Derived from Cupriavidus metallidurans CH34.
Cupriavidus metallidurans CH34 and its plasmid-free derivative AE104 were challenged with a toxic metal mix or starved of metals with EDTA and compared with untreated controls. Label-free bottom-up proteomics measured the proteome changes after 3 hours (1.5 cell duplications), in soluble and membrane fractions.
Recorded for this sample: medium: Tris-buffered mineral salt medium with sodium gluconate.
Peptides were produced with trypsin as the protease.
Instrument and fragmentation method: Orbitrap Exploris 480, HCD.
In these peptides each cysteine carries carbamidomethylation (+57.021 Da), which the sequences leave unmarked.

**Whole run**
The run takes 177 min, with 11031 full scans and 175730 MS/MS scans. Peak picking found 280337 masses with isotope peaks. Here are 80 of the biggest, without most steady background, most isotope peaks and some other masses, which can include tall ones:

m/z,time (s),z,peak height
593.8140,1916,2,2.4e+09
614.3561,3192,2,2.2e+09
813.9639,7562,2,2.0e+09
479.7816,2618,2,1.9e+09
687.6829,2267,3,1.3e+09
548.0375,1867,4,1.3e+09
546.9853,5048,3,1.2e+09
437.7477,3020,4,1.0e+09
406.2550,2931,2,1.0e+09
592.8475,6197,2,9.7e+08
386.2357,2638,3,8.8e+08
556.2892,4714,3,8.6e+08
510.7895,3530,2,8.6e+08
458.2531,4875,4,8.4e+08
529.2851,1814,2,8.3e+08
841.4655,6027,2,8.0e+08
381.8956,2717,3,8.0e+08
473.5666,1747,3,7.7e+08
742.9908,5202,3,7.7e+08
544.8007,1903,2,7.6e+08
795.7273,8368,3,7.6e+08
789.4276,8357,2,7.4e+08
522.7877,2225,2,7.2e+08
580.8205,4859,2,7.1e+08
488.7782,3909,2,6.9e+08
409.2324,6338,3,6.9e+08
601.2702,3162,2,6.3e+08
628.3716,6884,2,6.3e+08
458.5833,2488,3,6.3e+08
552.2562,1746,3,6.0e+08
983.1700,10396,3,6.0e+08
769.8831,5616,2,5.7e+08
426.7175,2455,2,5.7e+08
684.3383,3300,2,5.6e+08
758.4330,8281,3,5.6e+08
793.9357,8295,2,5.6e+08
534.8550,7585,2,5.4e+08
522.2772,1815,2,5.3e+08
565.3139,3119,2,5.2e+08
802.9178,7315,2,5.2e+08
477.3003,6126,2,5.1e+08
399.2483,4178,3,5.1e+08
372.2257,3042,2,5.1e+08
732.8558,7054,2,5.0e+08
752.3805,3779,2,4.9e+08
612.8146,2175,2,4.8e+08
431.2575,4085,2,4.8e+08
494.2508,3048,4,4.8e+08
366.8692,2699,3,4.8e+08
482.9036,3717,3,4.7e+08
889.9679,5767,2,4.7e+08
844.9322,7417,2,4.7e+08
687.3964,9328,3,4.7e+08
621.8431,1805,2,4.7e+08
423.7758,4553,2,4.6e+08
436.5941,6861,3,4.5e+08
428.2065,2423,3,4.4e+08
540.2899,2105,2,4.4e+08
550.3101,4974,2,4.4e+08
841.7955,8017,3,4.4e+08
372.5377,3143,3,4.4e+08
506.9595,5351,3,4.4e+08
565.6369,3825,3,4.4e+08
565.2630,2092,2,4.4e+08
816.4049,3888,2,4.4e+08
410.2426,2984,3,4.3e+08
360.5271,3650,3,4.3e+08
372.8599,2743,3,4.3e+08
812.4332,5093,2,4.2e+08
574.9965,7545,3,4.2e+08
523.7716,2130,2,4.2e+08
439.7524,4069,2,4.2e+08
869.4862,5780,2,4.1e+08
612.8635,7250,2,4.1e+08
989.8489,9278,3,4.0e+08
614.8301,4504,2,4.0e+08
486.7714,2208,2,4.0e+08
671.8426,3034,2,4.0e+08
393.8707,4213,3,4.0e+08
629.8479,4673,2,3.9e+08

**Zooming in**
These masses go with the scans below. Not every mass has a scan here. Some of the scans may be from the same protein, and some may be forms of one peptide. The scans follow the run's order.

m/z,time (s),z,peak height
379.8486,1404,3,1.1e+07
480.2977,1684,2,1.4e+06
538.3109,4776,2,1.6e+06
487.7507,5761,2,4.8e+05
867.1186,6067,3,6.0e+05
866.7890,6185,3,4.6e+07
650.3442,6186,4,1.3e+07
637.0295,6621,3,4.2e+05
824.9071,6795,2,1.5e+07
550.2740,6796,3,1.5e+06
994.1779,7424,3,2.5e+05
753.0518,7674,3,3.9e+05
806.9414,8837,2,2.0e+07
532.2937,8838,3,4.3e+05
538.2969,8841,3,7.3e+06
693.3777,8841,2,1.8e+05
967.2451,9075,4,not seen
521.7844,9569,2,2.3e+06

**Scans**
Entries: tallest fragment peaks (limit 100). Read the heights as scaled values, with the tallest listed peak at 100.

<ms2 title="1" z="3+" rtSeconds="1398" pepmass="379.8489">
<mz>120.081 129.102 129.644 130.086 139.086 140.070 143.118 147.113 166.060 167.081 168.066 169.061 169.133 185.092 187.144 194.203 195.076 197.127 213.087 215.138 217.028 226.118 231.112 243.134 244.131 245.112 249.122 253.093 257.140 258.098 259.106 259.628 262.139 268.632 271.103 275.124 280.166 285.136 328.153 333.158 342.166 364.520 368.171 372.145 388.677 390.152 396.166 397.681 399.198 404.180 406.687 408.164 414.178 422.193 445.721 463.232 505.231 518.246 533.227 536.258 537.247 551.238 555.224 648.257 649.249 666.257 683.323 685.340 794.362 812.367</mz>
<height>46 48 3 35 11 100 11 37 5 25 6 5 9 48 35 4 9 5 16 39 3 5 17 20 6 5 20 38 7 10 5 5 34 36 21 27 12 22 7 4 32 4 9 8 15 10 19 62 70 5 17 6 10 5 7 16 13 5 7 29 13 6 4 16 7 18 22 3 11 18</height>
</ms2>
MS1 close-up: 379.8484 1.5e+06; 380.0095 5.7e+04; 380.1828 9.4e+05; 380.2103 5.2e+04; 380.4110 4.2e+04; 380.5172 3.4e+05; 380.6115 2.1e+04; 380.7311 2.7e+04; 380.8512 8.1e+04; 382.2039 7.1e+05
Sequence: no confident match

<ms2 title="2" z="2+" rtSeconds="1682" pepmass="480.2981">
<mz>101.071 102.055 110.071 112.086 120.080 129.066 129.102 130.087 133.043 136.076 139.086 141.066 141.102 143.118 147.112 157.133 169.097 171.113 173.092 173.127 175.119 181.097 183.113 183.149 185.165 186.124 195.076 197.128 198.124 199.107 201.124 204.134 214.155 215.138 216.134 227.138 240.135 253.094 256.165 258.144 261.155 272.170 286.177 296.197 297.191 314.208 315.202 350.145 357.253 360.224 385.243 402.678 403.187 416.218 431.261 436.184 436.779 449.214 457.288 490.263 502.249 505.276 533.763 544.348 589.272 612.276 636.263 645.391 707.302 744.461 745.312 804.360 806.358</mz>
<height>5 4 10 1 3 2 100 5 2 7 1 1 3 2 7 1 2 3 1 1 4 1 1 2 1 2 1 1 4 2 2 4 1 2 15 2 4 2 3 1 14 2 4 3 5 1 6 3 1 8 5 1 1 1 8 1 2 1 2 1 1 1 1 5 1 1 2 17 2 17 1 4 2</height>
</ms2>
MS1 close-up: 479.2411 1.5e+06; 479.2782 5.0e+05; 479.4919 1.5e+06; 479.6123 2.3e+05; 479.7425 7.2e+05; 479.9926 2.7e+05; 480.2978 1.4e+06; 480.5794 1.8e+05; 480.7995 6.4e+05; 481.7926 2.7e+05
Sequence: SKVTIAVGGK
Conf.: very strong
Alternatives: none found
Source protein: ABC-type transporter, periplasmic component (Rmet_2122, Q1LLH5)
Peak assignments:
y1-H2O: 129.102
y1-NH3: 130.087
y1: 147.112
y2-H2O: 186.124
b2-H2O: 198.124
b2-NH3: 199.107
y2: 204.134
b2: 216.134
b5-H2O^2: 256.165
y3: 261.155
int. TIA: 286.177
int. VTI-H2O: 296.197
b3-H2O: 297.191
int. VTI: 314.208
b3: 315.202
y4: 360.224
int. VTIA: 385.243
y5: 431.261
y9^2: 436.779
y6: 544.348
y7: 645.391
y8: 744.461

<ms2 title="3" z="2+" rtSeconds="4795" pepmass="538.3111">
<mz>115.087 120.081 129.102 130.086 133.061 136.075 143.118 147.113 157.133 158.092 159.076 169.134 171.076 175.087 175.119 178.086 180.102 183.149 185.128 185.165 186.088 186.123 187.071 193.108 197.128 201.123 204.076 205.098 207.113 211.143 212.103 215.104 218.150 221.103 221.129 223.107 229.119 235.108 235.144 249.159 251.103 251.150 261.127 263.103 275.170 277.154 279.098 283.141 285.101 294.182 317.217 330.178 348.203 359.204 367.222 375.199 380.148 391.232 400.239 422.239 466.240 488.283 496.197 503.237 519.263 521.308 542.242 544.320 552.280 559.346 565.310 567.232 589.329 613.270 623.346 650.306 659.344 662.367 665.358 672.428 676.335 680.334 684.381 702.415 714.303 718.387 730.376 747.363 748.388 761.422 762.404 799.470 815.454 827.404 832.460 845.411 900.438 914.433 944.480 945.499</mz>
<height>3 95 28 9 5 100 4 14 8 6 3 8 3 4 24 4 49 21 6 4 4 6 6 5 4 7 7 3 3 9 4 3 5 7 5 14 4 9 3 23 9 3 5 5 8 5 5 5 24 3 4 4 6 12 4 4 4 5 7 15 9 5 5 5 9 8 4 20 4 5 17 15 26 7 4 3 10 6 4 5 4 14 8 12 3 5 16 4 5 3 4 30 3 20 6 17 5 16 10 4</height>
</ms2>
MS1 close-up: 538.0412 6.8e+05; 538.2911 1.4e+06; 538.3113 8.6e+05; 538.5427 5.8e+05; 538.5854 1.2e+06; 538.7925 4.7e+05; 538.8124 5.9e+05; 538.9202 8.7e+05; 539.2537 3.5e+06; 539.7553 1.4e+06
Sequence: YLPLTIAER
Conf.: very strong
Alternatives: none found
Source protein: ABC-type transporter, periplasmic component (Rmet_2122, Q1LLH5)
Peak assignments:
Y immonium: 136.075
y1-NH3: 158.092
y1: 175.119
a2: 249.159
b2: 277.154
y3: 375.199
y7-H2O^2: 391.232
y7^2: 400.239
y4: 488.283
y5: 589.329
y6: 702.415
y7: 799.470

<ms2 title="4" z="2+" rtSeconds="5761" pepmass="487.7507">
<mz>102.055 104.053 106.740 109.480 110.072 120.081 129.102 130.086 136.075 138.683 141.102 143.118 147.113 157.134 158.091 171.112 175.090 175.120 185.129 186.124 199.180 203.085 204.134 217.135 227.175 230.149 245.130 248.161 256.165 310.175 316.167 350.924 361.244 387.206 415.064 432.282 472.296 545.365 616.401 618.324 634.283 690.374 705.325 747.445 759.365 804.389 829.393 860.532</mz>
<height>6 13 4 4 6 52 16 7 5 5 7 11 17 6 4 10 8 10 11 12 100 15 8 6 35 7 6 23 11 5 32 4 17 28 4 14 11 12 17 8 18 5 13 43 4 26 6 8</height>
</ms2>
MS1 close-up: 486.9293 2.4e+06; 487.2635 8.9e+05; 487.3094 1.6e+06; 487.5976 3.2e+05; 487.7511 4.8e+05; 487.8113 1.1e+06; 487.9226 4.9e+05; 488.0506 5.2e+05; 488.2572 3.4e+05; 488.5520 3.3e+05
Sequence: not identified
A peptide near this m/z would explain some peaks: ILMALALTK/2 at m/z 487.31, with y1 147.113, b2 227.175, y2 248.161, y3 361.244, y4 432.282, y5 545.365, y6 616.401, y7 747.445, y8 860.532

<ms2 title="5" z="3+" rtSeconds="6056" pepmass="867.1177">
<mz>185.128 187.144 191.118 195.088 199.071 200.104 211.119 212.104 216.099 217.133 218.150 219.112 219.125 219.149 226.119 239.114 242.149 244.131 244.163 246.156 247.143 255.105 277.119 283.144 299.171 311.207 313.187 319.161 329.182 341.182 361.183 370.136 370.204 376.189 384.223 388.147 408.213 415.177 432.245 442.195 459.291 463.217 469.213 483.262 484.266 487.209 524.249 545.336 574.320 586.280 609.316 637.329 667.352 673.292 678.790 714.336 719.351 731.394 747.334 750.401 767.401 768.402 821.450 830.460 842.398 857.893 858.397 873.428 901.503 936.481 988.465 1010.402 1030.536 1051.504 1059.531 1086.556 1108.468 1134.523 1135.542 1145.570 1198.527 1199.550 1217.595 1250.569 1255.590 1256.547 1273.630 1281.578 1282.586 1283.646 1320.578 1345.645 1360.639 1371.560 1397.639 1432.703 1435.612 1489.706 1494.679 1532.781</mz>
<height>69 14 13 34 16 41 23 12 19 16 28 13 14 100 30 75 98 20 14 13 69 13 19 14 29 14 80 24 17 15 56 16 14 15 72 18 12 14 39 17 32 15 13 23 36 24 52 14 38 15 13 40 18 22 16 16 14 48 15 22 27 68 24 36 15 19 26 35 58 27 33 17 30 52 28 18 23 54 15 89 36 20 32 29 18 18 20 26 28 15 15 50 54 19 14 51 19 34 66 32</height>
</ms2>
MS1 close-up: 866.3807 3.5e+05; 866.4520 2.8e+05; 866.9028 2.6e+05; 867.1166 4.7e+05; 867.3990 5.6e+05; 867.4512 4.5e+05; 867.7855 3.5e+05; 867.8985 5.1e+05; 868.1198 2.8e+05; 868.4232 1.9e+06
Sequence: ALQAVVGGSADVVSGAYEHTIN[+0.9840]LQAK
Conf.: strong
Alternatives: none found
Source protein: ABC-type transporter, periplasmic component (Rmet_2122, Q1LLH5)
Peak assignments:
b2: 185.128
y2: 218.150
b3: 313.187
y3-NH3: 329.182
b4: 384.223
y4: 459.291
y5: 574.320
y10^2: 609.316
y16^2: 873.428
y13: 1432.703

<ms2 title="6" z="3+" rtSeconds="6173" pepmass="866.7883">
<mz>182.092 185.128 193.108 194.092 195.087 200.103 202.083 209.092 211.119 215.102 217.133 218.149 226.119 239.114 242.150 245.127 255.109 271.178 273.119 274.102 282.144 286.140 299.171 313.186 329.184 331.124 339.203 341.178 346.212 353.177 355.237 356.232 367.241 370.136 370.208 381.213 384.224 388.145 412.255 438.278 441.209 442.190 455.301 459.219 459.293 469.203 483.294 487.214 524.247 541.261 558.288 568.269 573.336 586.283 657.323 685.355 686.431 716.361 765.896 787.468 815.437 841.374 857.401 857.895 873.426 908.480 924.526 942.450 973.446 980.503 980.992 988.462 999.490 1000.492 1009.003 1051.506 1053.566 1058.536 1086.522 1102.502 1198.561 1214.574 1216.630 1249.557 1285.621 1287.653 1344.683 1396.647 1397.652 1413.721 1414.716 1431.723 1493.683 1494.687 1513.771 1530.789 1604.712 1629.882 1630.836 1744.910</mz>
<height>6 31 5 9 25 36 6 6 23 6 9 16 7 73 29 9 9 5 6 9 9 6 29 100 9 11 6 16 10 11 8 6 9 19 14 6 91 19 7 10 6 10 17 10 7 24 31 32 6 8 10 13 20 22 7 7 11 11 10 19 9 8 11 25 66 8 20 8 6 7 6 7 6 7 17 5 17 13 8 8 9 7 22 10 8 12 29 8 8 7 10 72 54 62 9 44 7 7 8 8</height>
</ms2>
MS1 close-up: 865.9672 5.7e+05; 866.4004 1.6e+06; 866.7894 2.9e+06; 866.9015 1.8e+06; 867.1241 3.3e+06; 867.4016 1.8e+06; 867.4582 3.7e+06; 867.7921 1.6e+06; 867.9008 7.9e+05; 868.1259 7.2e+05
Compared with scan 5, this peptide measures about 0.99 Da lighter. Recurring here: scan 5's b2, b3, b4, y2 and y4. Moved by the same mass: scan 5's y5 to 573.336, y13 to 1431.723.
Sequence: ALQAVVGGSADVVSGAYEHTINLQAK
Conf.: very strong
Alternatives: none found
Source protein: ABC-type transporter, periplasmic component (Rmet_2122, Q1LLH5)
Peak assignments:
b2: 185.128
int. QA: 200.103
int. GGS: 202.083
int. HT-CO: 211.119
int. DV: 215.102
y2: 218.149
int. HT: 239.114
int. LQ: 242.150
int. GGSA: 273.119
int. SAD: 274.102
int. ADV: 286.140
int. QAV: 299.171
b3: 313.186
y3-NH3: 329.184
int. GSAD: 331.124
y3: 346.212
a4: 356.232
b4: 384.224
int. LQAV: 412.255
a5: 455.301
y4: 459.293
b5: 483.294
y5: 573.336
y13^2: 716.361
y14^2: 765.896
y7: 787.468
y15^2: 815.437
y8: 924.526
y19^2: 980.503
y20-NH3^2: 1000.492
y20^2: 1009.003
y9: 1053.566
y21^2: 1058.536
y10: 1216.630
y11: 1287.653
y12: 1344.683
y13-H2O: 1413.721
y13-NH3: 1414.716
y13: 1431.723
y14-NH3: 1513.771
y14: 1530.789
y15: 1629.882
y16: 1744.910

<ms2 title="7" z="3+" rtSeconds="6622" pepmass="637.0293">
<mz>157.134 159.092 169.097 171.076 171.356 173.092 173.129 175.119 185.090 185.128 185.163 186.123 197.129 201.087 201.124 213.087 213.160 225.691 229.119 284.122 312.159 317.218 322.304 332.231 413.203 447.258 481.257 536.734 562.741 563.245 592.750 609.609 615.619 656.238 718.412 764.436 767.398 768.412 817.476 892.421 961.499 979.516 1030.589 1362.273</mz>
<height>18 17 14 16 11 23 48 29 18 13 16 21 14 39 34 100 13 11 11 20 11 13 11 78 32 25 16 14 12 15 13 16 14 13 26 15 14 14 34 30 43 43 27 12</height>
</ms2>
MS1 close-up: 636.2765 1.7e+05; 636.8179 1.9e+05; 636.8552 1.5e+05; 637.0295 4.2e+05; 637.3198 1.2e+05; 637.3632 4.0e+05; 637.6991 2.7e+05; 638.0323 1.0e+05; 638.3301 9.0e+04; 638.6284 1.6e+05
Sequence: no peptide assigned

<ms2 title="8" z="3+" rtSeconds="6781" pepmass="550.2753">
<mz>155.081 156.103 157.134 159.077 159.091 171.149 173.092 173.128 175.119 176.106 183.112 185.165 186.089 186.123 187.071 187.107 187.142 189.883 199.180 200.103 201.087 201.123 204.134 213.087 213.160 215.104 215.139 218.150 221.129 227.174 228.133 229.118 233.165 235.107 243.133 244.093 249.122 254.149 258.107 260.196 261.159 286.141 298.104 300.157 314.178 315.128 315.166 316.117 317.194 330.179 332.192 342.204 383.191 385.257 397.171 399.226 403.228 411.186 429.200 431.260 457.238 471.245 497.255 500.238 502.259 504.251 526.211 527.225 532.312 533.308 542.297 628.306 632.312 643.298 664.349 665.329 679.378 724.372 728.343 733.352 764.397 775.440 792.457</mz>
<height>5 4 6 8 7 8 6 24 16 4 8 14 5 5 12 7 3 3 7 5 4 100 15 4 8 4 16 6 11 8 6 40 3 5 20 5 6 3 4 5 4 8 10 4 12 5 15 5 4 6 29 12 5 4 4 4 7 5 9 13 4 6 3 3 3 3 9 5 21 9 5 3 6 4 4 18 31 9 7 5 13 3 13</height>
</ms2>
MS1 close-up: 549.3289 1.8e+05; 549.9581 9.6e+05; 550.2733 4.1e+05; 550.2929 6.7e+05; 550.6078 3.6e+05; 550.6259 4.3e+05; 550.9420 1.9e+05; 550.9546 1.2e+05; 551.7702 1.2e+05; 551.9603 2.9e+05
Sequence: EEGLDVEIVDFAGGAK
Conf.: very strong
Alternatives: none found
Source protein: ABC-type transporter, periplasmic component (Rmet_2122, Q1LLH5)
Peak assignments:
int. AGG: 186.089
y2-NH3: 201.123
y2: 218.150
int. GLD: 286.141
b3-H2O: 298.104
int. EGL: 300.157
y4-NH3: 315.166
b3: 316.117
y4: 332.192
int. VEI: 342.204
y5: 403.228
b4-H2O: 411.186
b4: 429.200
b5-H2O: 526.211
b6: 643.298
y7: 665.329
y8: 764.397

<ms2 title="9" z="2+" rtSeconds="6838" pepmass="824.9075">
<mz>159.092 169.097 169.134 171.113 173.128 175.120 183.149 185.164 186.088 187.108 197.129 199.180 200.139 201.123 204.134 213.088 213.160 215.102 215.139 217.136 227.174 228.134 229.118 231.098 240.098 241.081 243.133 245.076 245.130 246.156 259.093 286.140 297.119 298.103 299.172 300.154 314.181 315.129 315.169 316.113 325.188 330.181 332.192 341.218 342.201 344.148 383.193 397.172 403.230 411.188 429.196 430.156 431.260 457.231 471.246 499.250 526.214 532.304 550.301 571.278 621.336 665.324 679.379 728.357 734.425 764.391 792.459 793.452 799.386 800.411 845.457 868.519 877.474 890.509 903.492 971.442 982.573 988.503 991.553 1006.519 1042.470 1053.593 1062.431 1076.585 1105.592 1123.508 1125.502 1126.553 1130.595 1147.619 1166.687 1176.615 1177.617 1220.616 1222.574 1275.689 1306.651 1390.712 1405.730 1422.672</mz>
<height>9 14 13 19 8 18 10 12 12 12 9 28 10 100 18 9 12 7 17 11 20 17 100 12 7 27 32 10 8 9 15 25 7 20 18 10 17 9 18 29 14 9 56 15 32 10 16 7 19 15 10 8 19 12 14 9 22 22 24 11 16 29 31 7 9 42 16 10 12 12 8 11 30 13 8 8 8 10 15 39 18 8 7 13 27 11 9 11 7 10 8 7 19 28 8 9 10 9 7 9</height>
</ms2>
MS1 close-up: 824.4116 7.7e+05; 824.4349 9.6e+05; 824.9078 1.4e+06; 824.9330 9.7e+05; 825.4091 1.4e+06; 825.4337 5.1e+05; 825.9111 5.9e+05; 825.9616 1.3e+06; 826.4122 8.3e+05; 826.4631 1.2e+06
The same neutral mass as scan 8, in a different charge state. The peaks in common include scan 8's b3, b4, y4, y5, y7 and y8.
Sequence: EEGLDVEIVDFAGGAK
Conf.: very strong
Alternatives: none found
Source protein: ABC-type transporter, periplasmic component (Rmet_2122, Q1LLH5)
Peak assignments:
int. AGG: 186.088
y2-H2O: 200.139
y2-NH3: 201.123
a2: 231.098
b2-H2O: 241.081
b2: 259.093
int. GLD: 286.140
b3-H2O: 298.103
int. EGL: 300.154
y4-H2O: 314.181
y4-NH3: 315.169
b3: 316.113
y4: 332.192
int. VEI: 342.201
y5: 403.230
b4-H2O: 411.188
b4: 429.196
int. LDVE: 457.231
b5-H2O: 526.214
y6: 550.301
y7: 665.324
y8: 764.391
y9: 877.474
y10-H2O: 988.503
y10: 1006.519
y11: 1105.592
y12: 1220.616
y14: 1390.712

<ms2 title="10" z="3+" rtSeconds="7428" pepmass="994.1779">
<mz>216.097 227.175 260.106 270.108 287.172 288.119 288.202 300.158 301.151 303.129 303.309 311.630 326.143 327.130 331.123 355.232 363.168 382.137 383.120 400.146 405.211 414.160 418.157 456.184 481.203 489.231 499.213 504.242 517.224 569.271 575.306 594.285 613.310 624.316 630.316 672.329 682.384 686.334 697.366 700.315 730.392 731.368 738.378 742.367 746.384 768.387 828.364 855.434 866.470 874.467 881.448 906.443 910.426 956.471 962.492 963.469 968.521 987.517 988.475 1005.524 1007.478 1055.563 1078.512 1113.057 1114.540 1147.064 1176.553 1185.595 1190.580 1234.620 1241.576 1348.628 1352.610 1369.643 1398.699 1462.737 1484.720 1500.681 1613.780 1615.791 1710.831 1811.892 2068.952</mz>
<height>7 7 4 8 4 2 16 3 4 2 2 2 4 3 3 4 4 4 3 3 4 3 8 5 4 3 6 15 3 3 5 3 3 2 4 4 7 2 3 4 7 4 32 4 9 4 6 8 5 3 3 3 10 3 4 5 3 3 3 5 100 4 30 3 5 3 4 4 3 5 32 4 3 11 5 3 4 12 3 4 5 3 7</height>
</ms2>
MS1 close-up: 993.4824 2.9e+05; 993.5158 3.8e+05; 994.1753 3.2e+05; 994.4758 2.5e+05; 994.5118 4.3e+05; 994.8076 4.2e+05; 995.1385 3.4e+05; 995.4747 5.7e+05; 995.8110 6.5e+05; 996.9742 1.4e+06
Sequence: unknown

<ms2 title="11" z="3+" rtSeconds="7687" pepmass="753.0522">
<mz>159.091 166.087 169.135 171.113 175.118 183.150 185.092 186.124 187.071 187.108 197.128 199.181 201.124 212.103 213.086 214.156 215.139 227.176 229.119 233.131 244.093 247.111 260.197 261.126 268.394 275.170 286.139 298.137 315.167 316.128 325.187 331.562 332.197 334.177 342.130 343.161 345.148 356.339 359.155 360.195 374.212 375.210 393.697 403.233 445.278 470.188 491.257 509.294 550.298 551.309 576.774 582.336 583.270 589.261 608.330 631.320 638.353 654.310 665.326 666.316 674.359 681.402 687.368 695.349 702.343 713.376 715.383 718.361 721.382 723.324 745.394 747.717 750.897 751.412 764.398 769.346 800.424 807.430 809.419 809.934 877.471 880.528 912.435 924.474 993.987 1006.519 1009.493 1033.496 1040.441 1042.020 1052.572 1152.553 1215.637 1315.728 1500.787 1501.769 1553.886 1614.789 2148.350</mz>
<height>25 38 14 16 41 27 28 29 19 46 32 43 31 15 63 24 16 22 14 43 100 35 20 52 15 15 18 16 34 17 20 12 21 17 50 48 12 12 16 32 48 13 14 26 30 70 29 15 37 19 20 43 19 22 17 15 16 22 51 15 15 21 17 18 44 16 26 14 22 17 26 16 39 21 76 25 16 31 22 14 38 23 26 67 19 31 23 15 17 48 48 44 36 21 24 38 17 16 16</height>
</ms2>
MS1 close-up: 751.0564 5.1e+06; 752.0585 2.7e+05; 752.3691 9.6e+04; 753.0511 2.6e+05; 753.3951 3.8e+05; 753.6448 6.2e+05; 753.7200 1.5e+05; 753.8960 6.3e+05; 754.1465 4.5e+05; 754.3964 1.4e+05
Against scan 8, this peptide measures about 608.33 Da heavier. Recurring here: scan 8's y4, y5, y7 and y8.
Sequence: LGYFKEEGLDVEIVDFAGGAK
Conf.: very strong
Alternatives: none found
Source protein: ABC-type transporter, periplasmic component (Rmet_2122, Q1LLH5)
Peak assignments:
b2: 171.113
y2-NH3: 201.124
y3: 275.170
y4-NH3: 315.167
y4: 332.197
b3: 334.177
y5: 403.233
y6: 550.298
b10^2: 576.774
y7: 665.326
y8: 764.398
y9: 877.471
y10: 1006.519
b10: 1152.553
y15-H2O: 1501.769
Further peaks fit a co-eluting peptide: GADVVM[+15.9949]ILLPDEQIADVYKNEVHANIK/4 at m/z 753.39, with b3 244.093, y2 260.197, b4 343.161, y4 445.278, y5 582.336, b6 589.261, y6 681.402, y13 1500.787

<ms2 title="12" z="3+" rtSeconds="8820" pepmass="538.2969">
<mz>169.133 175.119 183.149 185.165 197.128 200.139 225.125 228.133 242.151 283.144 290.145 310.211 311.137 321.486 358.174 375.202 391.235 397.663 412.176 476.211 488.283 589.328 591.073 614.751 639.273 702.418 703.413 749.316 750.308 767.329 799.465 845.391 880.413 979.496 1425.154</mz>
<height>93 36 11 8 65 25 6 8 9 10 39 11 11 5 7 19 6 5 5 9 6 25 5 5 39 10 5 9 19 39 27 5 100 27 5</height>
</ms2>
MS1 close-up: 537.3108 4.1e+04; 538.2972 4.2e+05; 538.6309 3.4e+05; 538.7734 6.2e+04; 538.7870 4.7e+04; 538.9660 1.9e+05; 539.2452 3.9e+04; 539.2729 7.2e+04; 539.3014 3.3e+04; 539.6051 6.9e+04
Against scan 3, this peptide measures about 537.26 Da heavier. The peaks in common include scan 3's y1, y4, y5, y6 and y7.
Sequence: NLFYYLPLTIAER
Conf.: very strong
Alternatives: none found
Source protein: ABC-type transporter, periplasmic component (Rmet_2122, Q1LLH5)
Peak assignments:
y1: 175.119
a2: 200.139
b2: 228.133
b3-NH3: 358.174
b3: 375.202
y7-H2O^2: 391.235
y4: 488.283
y5: 589.328
y6: 702.418
y7: 799.465

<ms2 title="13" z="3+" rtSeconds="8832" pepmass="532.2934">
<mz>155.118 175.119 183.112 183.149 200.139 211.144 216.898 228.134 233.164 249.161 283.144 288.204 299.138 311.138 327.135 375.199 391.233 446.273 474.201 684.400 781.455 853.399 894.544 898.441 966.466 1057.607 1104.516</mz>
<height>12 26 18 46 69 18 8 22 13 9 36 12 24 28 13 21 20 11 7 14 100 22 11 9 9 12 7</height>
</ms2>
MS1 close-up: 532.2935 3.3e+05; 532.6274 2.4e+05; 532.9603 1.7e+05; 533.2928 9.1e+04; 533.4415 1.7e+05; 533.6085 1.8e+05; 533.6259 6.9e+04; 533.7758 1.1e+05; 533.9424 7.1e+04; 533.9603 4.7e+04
Against scan 12, the neutral mass is about 18.01 Da lighter. The peaks in common include that scan's b2, b3 and y1. Moved by the same mass: scan 12's y6 to 684.400, y7 to 781.455.
Sequence: NLFYYLPLT[-18.0106]IAER
Conf.: moderate
Alternatives: none found
Source protein: ABC-type transporter, periplasmic component (Rmet_2122, Q1LLH5), if the peptide is right
Peak assignments:
y1: 175.119
int. LP-CO: 183.149
a2: 200.139
int. LP: 211.144
b2: 228.134
int. FY-CO: 283.144
int. YY-CO: 299.138
int. FY: 311.138
int. YY: 327.135
b3: 375.199
y7^2: 391.233
int. FYY: 474.201
y6: 684.400
y7: 781.455
y8: 894.544
y9: 1057.607

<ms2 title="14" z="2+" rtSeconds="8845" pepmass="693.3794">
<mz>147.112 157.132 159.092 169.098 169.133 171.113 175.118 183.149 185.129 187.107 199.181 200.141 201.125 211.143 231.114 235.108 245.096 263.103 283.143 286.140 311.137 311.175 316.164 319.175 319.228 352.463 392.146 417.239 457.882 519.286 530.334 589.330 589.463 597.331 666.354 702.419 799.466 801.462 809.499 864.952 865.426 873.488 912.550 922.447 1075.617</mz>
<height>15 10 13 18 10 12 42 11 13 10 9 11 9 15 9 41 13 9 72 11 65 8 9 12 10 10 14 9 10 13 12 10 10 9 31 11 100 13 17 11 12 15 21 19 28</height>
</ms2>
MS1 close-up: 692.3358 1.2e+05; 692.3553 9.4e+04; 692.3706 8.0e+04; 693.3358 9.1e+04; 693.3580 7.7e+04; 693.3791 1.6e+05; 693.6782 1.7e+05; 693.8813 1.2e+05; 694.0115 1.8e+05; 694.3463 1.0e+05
Against scan 12, the neutral mass is about 227.12 Da lighter. The two peak together, so the shorter may have broken off the longer in the ion source. The peaks in common include that scan's y1, y5, y6 and y7.
Sequence: FYYLPLTIAER
Conf.: very strong
Alternatives: none found
Source protein: ABC-type transporter, periplasmic component (Rmet_2122, Q1LLH5)
Peak assignments:
int. IA-CO: 157.132
y1: 175.118
int. LP-CO: 183.149
int. IA: 185.129
int. LP: 211.143
a2: 283.143
b2: 311.137
y5: 589.330
y6: 702.419
y7: 799.466
y8: 912.550
y9: 1075.617

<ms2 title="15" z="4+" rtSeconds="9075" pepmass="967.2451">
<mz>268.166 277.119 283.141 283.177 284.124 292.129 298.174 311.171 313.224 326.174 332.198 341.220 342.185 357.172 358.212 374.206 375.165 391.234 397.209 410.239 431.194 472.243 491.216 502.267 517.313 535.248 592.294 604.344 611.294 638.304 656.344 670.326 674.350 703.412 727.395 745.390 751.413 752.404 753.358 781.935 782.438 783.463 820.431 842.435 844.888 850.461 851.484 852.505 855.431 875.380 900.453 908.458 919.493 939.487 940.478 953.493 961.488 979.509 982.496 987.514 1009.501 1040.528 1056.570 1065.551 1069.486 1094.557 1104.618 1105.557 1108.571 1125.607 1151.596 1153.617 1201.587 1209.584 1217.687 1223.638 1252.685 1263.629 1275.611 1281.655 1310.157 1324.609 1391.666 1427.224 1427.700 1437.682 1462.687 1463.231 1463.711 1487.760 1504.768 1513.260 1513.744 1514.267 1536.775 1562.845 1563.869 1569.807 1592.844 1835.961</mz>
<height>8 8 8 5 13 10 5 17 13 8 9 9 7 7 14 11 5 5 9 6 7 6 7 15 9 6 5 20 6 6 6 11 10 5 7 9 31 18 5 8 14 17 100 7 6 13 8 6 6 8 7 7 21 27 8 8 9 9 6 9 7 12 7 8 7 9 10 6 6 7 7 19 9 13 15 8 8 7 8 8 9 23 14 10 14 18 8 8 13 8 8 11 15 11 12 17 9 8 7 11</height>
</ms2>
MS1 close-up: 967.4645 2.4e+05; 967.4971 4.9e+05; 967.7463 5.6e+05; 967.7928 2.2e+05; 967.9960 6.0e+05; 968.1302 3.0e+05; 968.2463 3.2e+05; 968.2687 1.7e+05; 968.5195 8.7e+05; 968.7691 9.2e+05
Sequence: unidentified

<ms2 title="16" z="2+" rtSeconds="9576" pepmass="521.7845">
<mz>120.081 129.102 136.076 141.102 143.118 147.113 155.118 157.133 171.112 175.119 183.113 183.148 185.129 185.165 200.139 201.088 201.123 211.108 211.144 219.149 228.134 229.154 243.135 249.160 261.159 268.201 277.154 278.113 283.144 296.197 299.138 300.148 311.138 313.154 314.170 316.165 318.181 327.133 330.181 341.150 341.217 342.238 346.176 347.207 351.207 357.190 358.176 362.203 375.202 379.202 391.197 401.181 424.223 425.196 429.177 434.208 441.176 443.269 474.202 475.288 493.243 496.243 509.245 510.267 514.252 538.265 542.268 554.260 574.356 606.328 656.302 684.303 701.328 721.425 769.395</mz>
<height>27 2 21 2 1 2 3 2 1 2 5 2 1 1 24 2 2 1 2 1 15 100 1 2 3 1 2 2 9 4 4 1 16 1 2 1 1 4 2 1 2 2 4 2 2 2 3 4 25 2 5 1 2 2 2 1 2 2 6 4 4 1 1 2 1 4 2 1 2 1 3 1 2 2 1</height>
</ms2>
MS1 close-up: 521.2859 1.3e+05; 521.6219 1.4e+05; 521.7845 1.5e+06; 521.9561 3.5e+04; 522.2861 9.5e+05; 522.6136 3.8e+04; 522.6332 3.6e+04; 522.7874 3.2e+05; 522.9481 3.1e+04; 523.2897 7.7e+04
Compared with scan 12, the neutral mass is about 570.31 Da lighter. The peaks in common include that scan's b2 and b3. Moved by the same mass: scan 12's y7 to 229.154 (y2 here).
Sequence: NLFYYLPL
Conf.: strong
Alternatives: none found
Source protein: ABC-type transporter, periplasmic component (Rmet_2122, Q1LLH5)
Peak assignments:
F immonium: 120.081
Y immonium: 136.076
a2: 200.139
b2-NH3: 211.108
y2-H2O: 211.144
b2: 228.134
y2: 229.154
int. YL-CO: 249.160
int. LF: 261.159
int. YL: 277.154
int. FY-CO: 283.144
int. YY-CO: 299.138
int. FY: 311.138
int. YY: 327.133
y3: 342.238
a3: 347.207
b3-H2O: 357.190
b3-NH3: 358.176
b3: 375.202
int. LFY: 424.223
int. FYY: 474.202
a4: 510.267
b4: 538.265
b5-NH3: 684.303
b5: 701.328

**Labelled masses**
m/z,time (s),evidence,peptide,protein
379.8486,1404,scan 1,unassigned,-
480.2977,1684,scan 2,SKVTIAVGGK,"ABC-type transporter, periplasmic component (Q1LLH5)"
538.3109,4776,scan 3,YLPLTIAER,"ABC-type transporter, periplasmic component (Q1LLH5)"
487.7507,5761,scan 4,unassigned,-
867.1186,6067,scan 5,ALQAVVGGSADVVSGAYEHTIN[+0.9840]LQAK,"ABC-type transporter, periplasmic component (Q1LLH5)"
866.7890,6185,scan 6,ALQAVVGGSADVVSGAYEHTINLQAK,"ABC-type transporter, periplasmic component (Q1LLH5)"
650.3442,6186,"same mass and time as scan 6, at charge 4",ALQAVVGGSADVVSGAYEHTINLQAK,"ABC-type transporter, periplasmic component (Q1LLH5)"
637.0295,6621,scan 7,unassigned,-
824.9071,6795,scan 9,EEGLDVEIVDFAGGAK,"ABC-type transporter, periplasmic component (Q1LLH5)"
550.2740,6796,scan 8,EEGLDVEIVDFAGGAK,"ABC-type transporter, periplasmic component (Q1LLH5)"
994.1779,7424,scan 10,unassigned,-
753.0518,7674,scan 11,LGYFKEEGLDVEIVDFAGGAK,"ABC-type transporter, periplasmic component (Q1LLH5)"
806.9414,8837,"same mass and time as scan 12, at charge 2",NLFYYLPLTIAER,"ABC-type transporter, periplasmic component (Q1LLH5)"
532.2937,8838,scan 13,NLFYYLPLT[-18.0106]IAER (uncertain),"ABC-type transporter, periplasmic component (Q1LLH5), if the peptide is right"
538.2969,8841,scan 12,NLFYYLPLTIAER,"ABC-type transporter, periplasmic component (Q1LLH5)"
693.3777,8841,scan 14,FYYLPLTIAER,"ABC-type transporter, periplasmic component (Q1LLH5)"
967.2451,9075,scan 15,unassigned,-
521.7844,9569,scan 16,NLFYYLPL,"ABC-type transporter, periplasmic component (Q1LLH5)"

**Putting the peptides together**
- Scans 2, 3, 5, 6, 8, 9, 11, 12, 14 and 16: 8 peptides of ABC-type transporter, periplasmic component (Rmet_2122, Q1LLH5). These scans cover residues 36-105 of its 347 residues. Scan 13 may belong here too.